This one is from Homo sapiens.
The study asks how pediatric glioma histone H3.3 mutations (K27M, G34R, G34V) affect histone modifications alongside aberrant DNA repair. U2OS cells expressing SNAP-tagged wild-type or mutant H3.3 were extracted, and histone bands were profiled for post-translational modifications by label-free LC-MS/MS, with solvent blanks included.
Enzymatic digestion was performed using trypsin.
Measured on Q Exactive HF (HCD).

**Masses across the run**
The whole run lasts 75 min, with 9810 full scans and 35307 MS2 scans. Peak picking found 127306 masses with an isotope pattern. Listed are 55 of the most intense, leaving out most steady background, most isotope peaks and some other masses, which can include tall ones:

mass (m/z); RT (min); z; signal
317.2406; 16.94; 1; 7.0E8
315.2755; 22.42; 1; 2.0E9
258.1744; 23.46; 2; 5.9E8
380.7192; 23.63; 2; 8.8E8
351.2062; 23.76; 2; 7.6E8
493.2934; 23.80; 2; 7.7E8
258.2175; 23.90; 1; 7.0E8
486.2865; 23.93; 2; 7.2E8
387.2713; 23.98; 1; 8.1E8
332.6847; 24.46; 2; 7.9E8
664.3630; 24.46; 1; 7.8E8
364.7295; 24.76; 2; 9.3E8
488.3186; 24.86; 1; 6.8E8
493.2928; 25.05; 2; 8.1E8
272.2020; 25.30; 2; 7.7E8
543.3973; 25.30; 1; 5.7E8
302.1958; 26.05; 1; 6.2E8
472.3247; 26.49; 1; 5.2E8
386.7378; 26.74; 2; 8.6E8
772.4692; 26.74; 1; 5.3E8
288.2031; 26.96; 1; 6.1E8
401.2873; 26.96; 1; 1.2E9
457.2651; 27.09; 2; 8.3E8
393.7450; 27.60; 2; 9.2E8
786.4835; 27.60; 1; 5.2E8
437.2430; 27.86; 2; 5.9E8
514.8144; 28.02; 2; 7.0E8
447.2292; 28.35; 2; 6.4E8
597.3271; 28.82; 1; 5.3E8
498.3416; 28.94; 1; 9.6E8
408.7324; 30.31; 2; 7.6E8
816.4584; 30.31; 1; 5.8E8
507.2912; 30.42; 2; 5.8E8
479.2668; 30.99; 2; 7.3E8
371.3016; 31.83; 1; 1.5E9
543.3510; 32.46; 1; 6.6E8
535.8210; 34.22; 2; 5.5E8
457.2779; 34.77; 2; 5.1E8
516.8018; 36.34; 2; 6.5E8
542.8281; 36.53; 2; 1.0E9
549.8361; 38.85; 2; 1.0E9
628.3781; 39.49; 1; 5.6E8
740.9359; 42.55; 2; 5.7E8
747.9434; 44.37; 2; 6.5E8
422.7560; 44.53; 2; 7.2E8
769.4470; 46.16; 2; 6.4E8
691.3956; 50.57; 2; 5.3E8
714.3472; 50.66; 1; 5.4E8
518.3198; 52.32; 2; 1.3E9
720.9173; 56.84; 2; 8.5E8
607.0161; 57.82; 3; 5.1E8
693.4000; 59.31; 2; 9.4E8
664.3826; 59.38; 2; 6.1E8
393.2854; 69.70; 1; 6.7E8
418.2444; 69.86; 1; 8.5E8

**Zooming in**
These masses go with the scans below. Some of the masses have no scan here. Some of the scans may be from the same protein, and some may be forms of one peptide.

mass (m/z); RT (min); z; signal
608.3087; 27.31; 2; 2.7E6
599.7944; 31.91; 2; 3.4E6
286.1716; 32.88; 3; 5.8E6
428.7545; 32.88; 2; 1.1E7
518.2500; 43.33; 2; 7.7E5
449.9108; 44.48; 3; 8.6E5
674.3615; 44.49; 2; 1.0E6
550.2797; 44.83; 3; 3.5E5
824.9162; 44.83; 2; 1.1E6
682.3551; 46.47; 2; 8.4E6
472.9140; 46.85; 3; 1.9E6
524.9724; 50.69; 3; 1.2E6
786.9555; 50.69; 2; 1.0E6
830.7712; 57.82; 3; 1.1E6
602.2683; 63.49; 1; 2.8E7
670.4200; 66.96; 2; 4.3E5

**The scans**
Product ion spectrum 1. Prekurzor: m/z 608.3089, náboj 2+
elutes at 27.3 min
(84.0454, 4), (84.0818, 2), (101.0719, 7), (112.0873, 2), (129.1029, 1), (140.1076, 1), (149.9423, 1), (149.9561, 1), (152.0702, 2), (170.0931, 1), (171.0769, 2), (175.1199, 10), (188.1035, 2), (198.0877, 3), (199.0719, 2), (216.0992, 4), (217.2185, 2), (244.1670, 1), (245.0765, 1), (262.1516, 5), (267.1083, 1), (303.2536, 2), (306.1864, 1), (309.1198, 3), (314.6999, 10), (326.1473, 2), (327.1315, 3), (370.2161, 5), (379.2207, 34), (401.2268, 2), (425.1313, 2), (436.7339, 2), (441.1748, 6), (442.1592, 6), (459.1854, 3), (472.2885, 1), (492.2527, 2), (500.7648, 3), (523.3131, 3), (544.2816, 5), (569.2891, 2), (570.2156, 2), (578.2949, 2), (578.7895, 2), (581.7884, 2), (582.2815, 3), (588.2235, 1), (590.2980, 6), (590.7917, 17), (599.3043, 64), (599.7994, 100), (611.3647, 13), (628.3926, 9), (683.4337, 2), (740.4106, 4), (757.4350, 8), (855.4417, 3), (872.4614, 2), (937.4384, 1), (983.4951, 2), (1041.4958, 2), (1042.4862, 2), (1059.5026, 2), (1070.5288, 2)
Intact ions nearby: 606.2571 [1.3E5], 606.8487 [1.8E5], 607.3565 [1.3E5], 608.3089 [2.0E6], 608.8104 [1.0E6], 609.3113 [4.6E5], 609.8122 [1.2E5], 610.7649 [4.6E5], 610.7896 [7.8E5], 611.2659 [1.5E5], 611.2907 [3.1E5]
Match: QSQDEPLRSR (secure, 99%)
From: TAR DNA-binding protein 43 (TARDBP, Q13148)
Peak annotations:
y1: 175.1199
y2: 262.1516
y5: 628.3926
y5 2+: 314.6999
y6: 757.4350
y6 2+: 379.2207
y7: 872.4614
y7 2+: 436.7339
y8 2+: 500.7648
y9 2+: 544.2816
b2: 216.0992
b4: 459.1854
b5: 588.2235
b9: 1041.4958
y3-NH3: 401.2268
y5-NH3: 611.3647
y5-NH3 2+: 306.1864
y6-NH3: 740.4106
y6-H2O 2+: 370.2161
y7-NH3: 855.4417
y8-NH3: 983.4951
y8-NH3 2+: 492.2527
y9-NH3: 1070.5288
b2-H2O: 198.0877
b2-NH3: 199.0719
b3-H2O: 326.1473
b3-NH3: 327.1315
b4-H2O: 441.1748
b4-NH3: 442.1592
b5-H2O: 570.2156
b8-NH3: 937.4384
a1: 101.0719
a2: 188.1035
p-H2O 2+: 599.3043
p-NH3 2+: 599.7994
int. DE: 245.0765
immonium E-H2O: 84.0454
immonium R-NH3: 112.0873

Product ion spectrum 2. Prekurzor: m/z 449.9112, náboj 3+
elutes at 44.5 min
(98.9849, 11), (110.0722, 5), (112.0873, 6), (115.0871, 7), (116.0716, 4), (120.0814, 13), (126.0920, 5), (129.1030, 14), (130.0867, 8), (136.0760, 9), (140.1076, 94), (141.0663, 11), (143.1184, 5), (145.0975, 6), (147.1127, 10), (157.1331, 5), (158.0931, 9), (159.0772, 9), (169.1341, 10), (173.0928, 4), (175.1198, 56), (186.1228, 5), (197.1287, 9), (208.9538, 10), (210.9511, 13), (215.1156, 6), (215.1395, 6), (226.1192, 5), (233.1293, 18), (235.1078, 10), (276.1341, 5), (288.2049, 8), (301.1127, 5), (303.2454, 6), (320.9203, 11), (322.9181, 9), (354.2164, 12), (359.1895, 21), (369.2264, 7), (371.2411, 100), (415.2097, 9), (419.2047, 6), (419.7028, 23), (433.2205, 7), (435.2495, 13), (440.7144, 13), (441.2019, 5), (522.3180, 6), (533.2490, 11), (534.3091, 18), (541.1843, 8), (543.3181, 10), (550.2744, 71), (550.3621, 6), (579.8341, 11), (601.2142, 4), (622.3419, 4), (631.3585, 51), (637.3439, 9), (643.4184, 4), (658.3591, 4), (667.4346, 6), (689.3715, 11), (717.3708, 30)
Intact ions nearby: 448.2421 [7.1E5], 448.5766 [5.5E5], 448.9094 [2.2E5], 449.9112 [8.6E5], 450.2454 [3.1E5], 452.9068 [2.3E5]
Match: DFRNK(+56.03)PYPVR (probable, 90%)
From: Protein ERGIC-53 (LMAN1, P49257)
Peak annotations:
y1: 175.1198
y3: 371.2411
y3 2+: 186.1228
y4: 534.3091
y5: 631.3585
y8 2+: 543.3181
b3: 419.2047
b4: 533.2490
b5: 717.3708
b5 2+: 359.1895
y1-NH3: 158.0931
y3-NH3: 354.2164
a2: 235.1078
a5: 689.3715
immonium R-NH3: 112.0873
immonium F: 120.0814
immonium Y: 136.0760

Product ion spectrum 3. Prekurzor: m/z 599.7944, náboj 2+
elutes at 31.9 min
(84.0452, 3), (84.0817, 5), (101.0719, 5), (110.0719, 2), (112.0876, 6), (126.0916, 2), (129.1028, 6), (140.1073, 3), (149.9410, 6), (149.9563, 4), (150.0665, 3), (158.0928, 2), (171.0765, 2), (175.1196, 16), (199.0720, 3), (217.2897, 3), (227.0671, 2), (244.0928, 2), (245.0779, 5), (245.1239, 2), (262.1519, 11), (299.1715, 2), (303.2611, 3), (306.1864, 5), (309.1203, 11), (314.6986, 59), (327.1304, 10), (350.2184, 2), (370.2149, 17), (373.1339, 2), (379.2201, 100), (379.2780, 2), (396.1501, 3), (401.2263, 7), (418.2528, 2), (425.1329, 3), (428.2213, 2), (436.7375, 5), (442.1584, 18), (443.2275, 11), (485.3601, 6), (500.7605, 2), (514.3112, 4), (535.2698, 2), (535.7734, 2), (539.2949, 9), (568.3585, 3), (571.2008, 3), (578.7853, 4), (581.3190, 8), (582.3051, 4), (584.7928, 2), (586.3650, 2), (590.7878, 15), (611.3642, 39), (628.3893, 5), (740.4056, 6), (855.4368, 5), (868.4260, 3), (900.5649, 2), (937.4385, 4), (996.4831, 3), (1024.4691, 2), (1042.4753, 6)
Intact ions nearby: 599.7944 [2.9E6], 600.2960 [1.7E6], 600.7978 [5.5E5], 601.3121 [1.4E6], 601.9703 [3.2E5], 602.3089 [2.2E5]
Against scan 1, the neutral mass is about 17.03 Da lighter. Shared peaks include that scan's y1, y2, y5, y5 2+, y6 2+, y7 2+ and y8 2+. Moved by the same mass: scan 1's b2 to 199.0720, b4 to 442.1584, b5 to 571.2008, b9 to 1024.4691.
Match: (-17.03)-QSQDEPLRSR (secure, 99%)
From: TAR DNA-binding protein 43 (TARDBP, Q13148)
Peak annotations:
y1: 175.1196
y2: 262.1519
y3: 418.2528
y5: 628.3893
y5 2+: 314.6986
y6 2+: 379.2201
y7 2+: 436.7375
y8 2+: 500.7605
b2: 199.0720
b3: 327.1304
b4: 442.1584
b5: 571.2008
b8: 937.4385
b9: 1024.4691
y1-NH3: 158.0928
y2-NH3: 245.1239
y3-NH3: 401.2263
y4-NH3: 514.3112
y5-NH3: 611.3642
y5-NH3 2+: 306.1864
y6-NH3: 740.4056
y6-H2O 2+: 370.2149
y7-NH3: 855.4368
y7-NH3 2+: 428.2213
y9-H2O 2+: 535.2698
b3-H2O: 309.1203
b4-NH3: 425.1329
a1: 84.0452
a2: 171.0765
a9: 996.4831
p-H2O 2+: 590.7878
int. DE-H2O: 227.0671
int. QD: 244.0928
int. DE: 245.0779
int. QDE: 373.1339
immonium Q: 101.0719
immonium R-NH3: 112.0876
y9-H2O 2+ isotope: 535.7734

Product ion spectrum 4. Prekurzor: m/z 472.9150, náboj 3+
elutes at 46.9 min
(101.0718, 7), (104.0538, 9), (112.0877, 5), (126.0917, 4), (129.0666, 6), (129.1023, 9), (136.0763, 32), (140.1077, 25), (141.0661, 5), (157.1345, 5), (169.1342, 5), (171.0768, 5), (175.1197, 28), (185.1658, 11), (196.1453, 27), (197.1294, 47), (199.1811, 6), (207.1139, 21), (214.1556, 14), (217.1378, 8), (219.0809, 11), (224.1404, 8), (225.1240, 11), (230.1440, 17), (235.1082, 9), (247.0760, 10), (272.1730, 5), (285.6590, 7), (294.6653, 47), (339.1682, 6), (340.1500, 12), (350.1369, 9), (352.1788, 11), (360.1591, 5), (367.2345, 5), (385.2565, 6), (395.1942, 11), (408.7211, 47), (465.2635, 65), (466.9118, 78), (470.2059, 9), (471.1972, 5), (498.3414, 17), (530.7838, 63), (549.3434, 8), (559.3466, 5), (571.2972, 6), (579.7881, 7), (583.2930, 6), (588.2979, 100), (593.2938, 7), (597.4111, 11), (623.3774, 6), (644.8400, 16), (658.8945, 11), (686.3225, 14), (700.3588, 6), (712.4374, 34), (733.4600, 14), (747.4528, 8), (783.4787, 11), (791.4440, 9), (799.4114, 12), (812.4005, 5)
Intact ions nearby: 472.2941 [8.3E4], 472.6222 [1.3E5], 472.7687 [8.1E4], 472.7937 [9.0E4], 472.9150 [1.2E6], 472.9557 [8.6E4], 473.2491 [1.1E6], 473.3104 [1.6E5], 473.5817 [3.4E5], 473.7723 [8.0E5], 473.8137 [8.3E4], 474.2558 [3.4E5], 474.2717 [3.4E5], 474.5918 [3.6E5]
Match: QLDMILDEQRR (secure, 99%)
From: Protein ERGIC-53 (LMAN1, P49257)
Peak annotations:
y1: 175.1197
y3 2+: 230.1440
y4 2+: 294.6653
y5 2+: 352.1788
y6 2+: 408.7211
y7 2+: 465.2635
y8 2+: 530.7838
y9 2+: 588.2979
y10 2+: 644.8400
y4-NH3: 571.2972
y4-H2O 2+: 285.6590
y5-NH3: 686.3225
y6-NH3: 799.4114
y9-NH3 2+: 579.7881
b2-H2O: 224.1404
b2-NH3: 225.1240
b3-H2O: 339.1682
b3-NH3: 340.1500
b4-H2O: 470.2059
b4-NH3: 471.1972
b5-H2O: 583.2930
a1: 101.0718
a2: 214.1556
p-H2O 3+: 466.9118
int. DM-CO: 219.0809
int. DM: 247.0760
int. LDM: 360.1591
immonium M: 104.0538
immonium R-NH3: 112.0877

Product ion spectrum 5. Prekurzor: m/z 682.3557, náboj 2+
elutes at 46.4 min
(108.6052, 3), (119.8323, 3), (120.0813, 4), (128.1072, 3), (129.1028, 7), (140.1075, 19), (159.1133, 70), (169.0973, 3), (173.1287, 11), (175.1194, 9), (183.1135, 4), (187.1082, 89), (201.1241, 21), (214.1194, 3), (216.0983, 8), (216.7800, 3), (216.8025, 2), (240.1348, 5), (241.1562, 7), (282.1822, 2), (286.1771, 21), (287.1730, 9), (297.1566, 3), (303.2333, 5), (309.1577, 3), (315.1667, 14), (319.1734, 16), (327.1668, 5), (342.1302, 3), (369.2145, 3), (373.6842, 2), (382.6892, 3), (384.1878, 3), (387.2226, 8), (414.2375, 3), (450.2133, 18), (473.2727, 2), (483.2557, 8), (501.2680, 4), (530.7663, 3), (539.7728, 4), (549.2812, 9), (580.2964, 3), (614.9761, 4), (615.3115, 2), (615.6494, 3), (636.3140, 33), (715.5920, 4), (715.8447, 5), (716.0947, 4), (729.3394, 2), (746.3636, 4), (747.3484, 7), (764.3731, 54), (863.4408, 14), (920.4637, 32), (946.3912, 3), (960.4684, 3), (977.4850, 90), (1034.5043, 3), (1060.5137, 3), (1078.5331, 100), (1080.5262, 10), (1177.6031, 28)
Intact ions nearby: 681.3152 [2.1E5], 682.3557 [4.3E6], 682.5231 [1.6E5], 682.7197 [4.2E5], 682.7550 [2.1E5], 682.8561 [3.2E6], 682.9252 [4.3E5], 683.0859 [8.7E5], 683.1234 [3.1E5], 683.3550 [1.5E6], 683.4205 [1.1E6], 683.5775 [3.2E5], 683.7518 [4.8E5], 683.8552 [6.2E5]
Match: SVVTGGVQSVMGSR (secure, 99%)
From: Perilipin-3 (PLIN3, O60664)
Peak annotations:
y1: 175.1194
y3: 319.1734
y4: 450.2133
y5: 549.2812
y6: 636.3140
y7: 764.3731
y7 2+: 382.6892
y8: 863.4408
y9: 920.4637
y10: 977.4850
y11: 1078.5331
y11 2+: 539.7728
y12: 1177.6031
b2: 187.1082
b3: 286.1771
b4: 387.2226
b6: 501.2680
y7-H2O: 746.3636
y7-NH3: 747.3484
y7-H2O 2+: 373.6842
y11-H2O: 1060.5137
y11-H2O 2+: 530.7663
y12-H2O 2+: 580.2964
b2-H2O: 169.0973
b4-H2O: 369.2145
b6-H2O: 483.2557
a2: 159.1133
a6: 473.2727
int. VT-CO: 173.1287
int. VT-H2O: 183.1135
int. VT: 201.1241
int. GGV: 214.1194
int. QS: 216.0983
int. VQS-H2O: 297.1566
int. VQS: 315.1667
int. VQSV: 414.2375

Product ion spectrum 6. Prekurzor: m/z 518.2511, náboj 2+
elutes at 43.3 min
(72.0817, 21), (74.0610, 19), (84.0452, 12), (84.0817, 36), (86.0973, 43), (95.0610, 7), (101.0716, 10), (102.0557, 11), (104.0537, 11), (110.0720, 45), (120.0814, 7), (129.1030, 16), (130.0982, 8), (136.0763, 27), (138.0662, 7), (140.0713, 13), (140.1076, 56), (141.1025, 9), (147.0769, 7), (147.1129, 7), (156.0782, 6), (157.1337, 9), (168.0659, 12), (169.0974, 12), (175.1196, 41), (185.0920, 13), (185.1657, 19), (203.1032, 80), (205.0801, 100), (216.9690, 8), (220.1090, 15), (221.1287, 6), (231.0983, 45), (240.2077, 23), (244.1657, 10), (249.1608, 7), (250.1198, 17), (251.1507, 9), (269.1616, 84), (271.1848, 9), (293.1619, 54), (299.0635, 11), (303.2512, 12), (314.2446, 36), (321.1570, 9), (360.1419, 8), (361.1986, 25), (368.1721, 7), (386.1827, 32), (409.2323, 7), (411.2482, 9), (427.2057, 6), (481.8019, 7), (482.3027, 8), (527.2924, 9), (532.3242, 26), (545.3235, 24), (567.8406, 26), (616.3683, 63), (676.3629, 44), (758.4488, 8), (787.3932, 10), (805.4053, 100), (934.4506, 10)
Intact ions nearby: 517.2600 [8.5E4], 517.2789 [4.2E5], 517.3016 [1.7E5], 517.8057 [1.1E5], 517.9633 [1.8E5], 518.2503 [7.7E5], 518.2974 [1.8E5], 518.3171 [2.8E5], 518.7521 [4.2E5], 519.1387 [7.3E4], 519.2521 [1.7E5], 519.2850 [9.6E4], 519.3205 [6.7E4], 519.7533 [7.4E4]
Match: TEEMK(+56.03)WR (probable, 90%)
From: Prostaglandin E synthase 2 (PTGES2, Q9H7Z7)
Peak annotations:
y1: 175.1196
y2: 361.1986
y3: 545.3235
y4: 676.3629
y5: 805.4053
y6: 934.4506
b2: 231.0983
b3: 360.1419
y5-H2O: 787.3932
a1: 74.0610
a2: 203.1032
immonium E-H2O: 84.0452
immonium E: 102.0557
immonium M: 104.0537

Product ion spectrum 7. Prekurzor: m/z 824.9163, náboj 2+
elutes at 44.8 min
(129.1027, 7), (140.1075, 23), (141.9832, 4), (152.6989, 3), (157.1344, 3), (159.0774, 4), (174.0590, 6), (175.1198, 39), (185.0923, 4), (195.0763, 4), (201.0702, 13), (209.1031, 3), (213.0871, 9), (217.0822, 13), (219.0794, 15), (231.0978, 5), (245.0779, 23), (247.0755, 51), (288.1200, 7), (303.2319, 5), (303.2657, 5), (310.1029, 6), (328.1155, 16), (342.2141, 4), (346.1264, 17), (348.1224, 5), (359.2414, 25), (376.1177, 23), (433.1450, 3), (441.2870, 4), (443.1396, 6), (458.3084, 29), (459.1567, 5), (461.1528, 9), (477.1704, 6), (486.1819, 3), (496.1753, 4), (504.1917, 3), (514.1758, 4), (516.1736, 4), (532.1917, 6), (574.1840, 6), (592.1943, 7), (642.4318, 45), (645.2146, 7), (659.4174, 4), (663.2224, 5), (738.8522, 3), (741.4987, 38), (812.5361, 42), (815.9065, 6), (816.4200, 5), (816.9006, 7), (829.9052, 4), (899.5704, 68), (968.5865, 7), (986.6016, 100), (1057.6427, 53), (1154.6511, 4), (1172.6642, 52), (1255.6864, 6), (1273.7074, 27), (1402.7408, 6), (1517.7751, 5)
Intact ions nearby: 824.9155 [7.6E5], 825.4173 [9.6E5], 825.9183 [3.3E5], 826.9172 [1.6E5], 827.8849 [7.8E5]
Match: MDETDASSAVK(+56.03)VK(+56.03)R (probable, 90%)
From: TAR DNA-binding protein 43 (TARDBP, Q13148)
Peak annotations:
y1: 175.1198
y2: 359.2414
y3: 458.3084
y4: 642.4318
y5: 741.4987
y6: 812.5361
y7: 899.5704
y8: 986.6016
y9: 1057.6427
y10: 1172.6642
y11: 1273.7074
y12: 1402.7408
y13: 1517.7751
b2: 247.0755
b3: 376.1177
b4: 477.1704
b5: 592.1943
b6: 663.2224
y2-NH3: 342.2141
y3-NH3: 441.2870
y8-H2O: 968.5865
y10-H2O: 1154.6511
b4-H2O: 459.1567
b5-H2O: 574.1840
b6-H2O: 645.2146
a2: 219.0794
a3: 348.1224
p-H2O 2+: 815.9065
int. AS: 159.0774
int. ET-H2O: 213.0871
int. TD: 217.0822
int. ET: 231.0978
int. DE: 245.0779
int. TDA: 288.1200
int. DET-H2O: 328.1155
int. DET: 346.1264
int. DETD: 461.1528

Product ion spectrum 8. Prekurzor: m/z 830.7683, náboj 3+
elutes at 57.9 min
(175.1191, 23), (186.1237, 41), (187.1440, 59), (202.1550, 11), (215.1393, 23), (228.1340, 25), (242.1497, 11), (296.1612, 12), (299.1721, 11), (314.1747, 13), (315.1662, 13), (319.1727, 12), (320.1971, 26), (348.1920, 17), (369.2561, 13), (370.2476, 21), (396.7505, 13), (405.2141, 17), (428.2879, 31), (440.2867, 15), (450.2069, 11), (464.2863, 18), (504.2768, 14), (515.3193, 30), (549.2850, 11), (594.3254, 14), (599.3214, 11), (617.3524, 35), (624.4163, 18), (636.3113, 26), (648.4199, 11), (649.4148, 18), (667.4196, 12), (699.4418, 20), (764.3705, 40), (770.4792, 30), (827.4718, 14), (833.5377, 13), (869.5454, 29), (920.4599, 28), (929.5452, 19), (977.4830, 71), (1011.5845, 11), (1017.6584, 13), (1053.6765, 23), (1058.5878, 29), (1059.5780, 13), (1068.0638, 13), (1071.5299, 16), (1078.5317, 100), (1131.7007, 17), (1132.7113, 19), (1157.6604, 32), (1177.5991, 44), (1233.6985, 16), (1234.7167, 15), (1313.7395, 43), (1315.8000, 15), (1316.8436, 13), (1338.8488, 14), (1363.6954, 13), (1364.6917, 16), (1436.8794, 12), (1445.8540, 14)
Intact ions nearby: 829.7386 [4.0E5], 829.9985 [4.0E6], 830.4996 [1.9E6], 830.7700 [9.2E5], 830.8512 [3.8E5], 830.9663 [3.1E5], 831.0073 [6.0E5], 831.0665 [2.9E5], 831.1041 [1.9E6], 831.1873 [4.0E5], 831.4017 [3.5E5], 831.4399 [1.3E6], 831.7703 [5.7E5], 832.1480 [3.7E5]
Against scan 5, the neutral mass is about 1126.59 Da heavier. Recurring here: scan 5's y4, y5, y6, y7, y9, y10, y11 and y12.
Match: GAVQSGVDKTK(+56.03)SVVTGGVQSVMGSR (uncertain, 55%); or GAVQSGVDK(+56.03)TKSVVTGGVQSVMGSR (outside chance, 35%)
Too few site-determining ions to place the modification firmly.
From: Perilipin-3 (PLIN3, O60664)
Peak annotations for the first candidate:
y1: 175.1191
y3: 319.1727
y4: 450.2069
y5: 549.2850
y6: 636.3113
y7: 764.3705
y9: 920.4599
y10: 977.4830
y11: 1078.5317
y12: 1177.5991
y14: 1363.6954
y21 2+: 1068.0638
b3: 228.1340
b7: 599.3214
int. AVQ: 299.1721
int. VQS: 315.1662
y14 isotope: 1364.6917

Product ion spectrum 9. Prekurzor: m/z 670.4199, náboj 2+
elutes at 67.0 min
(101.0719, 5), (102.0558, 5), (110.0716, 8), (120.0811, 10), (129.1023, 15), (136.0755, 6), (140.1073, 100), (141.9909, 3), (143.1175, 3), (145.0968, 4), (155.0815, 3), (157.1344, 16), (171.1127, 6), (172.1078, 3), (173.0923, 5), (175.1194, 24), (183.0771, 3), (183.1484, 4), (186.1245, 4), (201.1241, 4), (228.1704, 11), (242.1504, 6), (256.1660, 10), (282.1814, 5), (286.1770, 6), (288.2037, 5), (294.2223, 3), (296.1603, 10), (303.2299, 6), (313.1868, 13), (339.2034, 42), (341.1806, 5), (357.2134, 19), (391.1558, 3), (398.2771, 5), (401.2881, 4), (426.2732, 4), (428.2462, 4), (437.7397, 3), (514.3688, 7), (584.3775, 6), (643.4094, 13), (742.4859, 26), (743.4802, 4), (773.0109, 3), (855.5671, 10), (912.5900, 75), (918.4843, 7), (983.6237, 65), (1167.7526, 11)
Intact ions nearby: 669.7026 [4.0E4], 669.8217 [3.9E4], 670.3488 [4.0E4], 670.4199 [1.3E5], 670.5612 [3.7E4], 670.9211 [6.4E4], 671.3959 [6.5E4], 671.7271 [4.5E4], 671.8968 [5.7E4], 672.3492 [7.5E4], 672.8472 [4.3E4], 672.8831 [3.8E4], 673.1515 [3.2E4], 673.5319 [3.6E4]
Match: ATK(+56.03)AGLVELLLR (probable, 90%)
From: Beta-2-syntrophin (SNTB2, Q13425)
Peak annotations:
y1: 175.1194
y2: 288.2037
y3: 401.2881
y4: 514.3688
y5: 643.4094
y6: 742.4859
y7: 855.5671
y8: 912.5900
y9: 983.6237
y10: 1167.7526
y10 2+: 584.3775
b2: 173.0923
b3: 357.2134
b4: 428.2462
b2-H2O: 155.0815
b3-H2O: 339.2034
a2: 145.0968
int. GL-CO: 143.1175
int. GL: 171.1127
int. K(+56.03)A-CO: 228.1704
int. AGL: 242.1504
int. K(+56.03)A: 256.1660
int. TK(+56.03): 286.1770
int. K(+56.03)AG: 313.1868
int. K(+56.03)AGL: 426.2732
immonium E: 102.0558

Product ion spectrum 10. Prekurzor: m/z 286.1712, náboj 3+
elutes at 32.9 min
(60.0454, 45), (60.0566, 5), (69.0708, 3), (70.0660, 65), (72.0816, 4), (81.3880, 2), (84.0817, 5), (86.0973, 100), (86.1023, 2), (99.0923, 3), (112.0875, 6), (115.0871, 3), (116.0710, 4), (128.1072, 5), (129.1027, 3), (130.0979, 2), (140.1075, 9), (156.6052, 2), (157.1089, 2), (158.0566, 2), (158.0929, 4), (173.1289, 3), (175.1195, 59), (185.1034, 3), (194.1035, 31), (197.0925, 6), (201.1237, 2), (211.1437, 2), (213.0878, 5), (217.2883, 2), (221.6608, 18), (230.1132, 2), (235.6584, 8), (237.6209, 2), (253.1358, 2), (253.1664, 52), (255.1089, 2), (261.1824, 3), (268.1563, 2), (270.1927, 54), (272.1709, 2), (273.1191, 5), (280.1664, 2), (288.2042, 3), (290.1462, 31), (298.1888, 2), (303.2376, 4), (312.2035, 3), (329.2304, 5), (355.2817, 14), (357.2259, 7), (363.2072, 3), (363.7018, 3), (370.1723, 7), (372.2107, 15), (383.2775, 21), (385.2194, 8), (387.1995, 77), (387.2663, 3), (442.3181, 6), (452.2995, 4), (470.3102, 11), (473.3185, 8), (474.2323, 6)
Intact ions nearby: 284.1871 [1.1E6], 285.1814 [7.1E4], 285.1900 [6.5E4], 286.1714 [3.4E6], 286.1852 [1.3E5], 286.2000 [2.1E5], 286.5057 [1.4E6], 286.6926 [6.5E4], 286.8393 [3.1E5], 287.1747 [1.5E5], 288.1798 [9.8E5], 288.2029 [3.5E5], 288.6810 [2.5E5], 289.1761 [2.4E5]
Match: LRISPDR (secure, 99%)
From: Macrophage migration inhibitory factor (MIF, P14174)
Peak annotations:
y1: 175.1195
y2: 290.1462
y3: 387.1995
y3 2+: 194.1035
y4: 474.2323
y4 2+: 237.6209
y6 2+: 372.2107
b2: 270.1927
b3: 383.2775
b4: 470.3102
b4 2+: 235.6584
y1-H2O: 157.1089
y1-NH3: 158.0929
y2-NH3: 273.1191
y3-NH3: 370.1723
y6-H2O 2+: 363.2072
y6-NH3 2+: 363.7018
b2-NH3: 253.1664
b4-H2O: 452.2995
a3: 355.2817
a4: 442.3181
p-H2O 3+: 280.1664
int. IS-CO: 173.1289
int. IS: 201.1237
int. PD: 213.0878
int. RIS: 357.2259
immonium S: 60.0454
immonium P: 70.0660
immonium L/I: 86.0973
immonium R-NH3: 112.0875

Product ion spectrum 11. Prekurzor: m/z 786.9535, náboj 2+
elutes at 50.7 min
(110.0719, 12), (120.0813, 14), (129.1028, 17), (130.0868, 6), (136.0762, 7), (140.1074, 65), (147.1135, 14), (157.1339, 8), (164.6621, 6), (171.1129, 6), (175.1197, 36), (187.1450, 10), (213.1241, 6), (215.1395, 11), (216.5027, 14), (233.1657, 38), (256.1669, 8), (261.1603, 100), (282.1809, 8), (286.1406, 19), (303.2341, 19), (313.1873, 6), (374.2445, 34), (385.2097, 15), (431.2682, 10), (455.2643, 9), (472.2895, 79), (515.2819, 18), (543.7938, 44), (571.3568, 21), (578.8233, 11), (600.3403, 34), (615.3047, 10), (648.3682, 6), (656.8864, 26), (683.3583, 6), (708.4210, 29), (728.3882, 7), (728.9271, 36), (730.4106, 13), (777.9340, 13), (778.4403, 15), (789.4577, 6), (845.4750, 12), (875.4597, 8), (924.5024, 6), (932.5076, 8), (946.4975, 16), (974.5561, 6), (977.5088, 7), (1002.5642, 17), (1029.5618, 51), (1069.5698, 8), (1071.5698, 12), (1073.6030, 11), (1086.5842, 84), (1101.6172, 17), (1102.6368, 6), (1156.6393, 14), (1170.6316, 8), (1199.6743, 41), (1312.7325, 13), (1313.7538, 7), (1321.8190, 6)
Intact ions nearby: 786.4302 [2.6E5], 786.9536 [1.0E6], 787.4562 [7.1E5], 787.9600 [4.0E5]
Match: IFILGPSHHVPLSR (secure, 99%)
From: Protein MEMO1 (MEMO1, Q9Y316)
Peak annotations:
y1: 175.1197
y4: 472.2895
y5: 571.3568
y6: 708.4210
y7: 845.4750
y8: 932.5076
y9: 1029.5618
y9 2+: 515.2819
y10: 1086.5842
y10 2+: 543.7938
y11: 1199.6743
y11 2+: 600.3403
y12: 1312.7325
y12 2+: 656.8864
y13 2+: 730.4106
b2: 261.1603
b3: 374.2445
b9: 1002.5642
b10: 1101.6172
y4-NH3: 455.2643
y10-NH3: 1069.5698
y12-NH3 2+: 648.3682
a2: 233.1657
a9: 974.5561
p-NH3 2+: 778.4403
int. LG: 171.1129
int. FILG: 431.2682
immonium H: 110.0719
immonium F: 120.0813

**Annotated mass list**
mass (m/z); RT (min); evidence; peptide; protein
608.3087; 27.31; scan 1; QSQDEPLRSR; TARDBP
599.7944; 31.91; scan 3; (-17.03)-QSQDEPLRSR; TARDBP
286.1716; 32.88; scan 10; LRISPDR; MIF
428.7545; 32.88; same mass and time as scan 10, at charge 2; LRISPDR; MIF
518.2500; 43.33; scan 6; TEEMK(+56.03)WR; PTGES2
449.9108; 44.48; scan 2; DFRNK(+56.03)PYPVR; LMAN1
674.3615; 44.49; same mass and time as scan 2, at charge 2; DFRNK(+56.03)PYPVR; LMAN1
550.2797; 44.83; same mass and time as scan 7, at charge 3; MDETDASSAVK(+56.03)VK(+56.03)R; TARDBP
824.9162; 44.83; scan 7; MDETDASSAVK(+56.03)VK(+56.03)R; TARDBP
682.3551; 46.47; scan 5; SVVTGGVQSVMGSR; PLIN3
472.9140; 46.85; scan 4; QLDMILDEQRR; LMAN1
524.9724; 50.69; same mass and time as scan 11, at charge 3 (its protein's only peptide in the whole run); IFILGPSHHVPLSR; MEMO1 (rests on one peptide)
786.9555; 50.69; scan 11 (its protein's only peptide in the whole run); IFILGPSHHVPLSR; MEMO1 (rests on one peptide)
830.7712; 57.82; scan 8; GAVQSGVDKTK(+56.03)SVVTGGVQSVMGSR (site uncertain); PLIN3
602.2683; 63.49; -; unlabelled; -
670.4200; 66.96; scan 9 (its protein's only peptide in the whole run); ATK(+56.03)AGLVELLLR; SNTB2 (rests on one peptide)

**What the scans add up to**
- Scans 1, 3 and 7: 2 peptides of TAR DNA-binding protein 43 (TARDBP, Q13148). These scans cover residues 85-98 and 182-191 of its 414 residues.
- Scans 2 and 4: 2 peptides of Protein ERGIC-53 (LMAN1, P49257). These scans cover residues 193-202 and 351-361 of its 510 residues.
- Scans 5 and 8: 2 peptides of Perilipin-3 (PLIN3, O60664). These scans cover residues 156-180 of its 434 residues.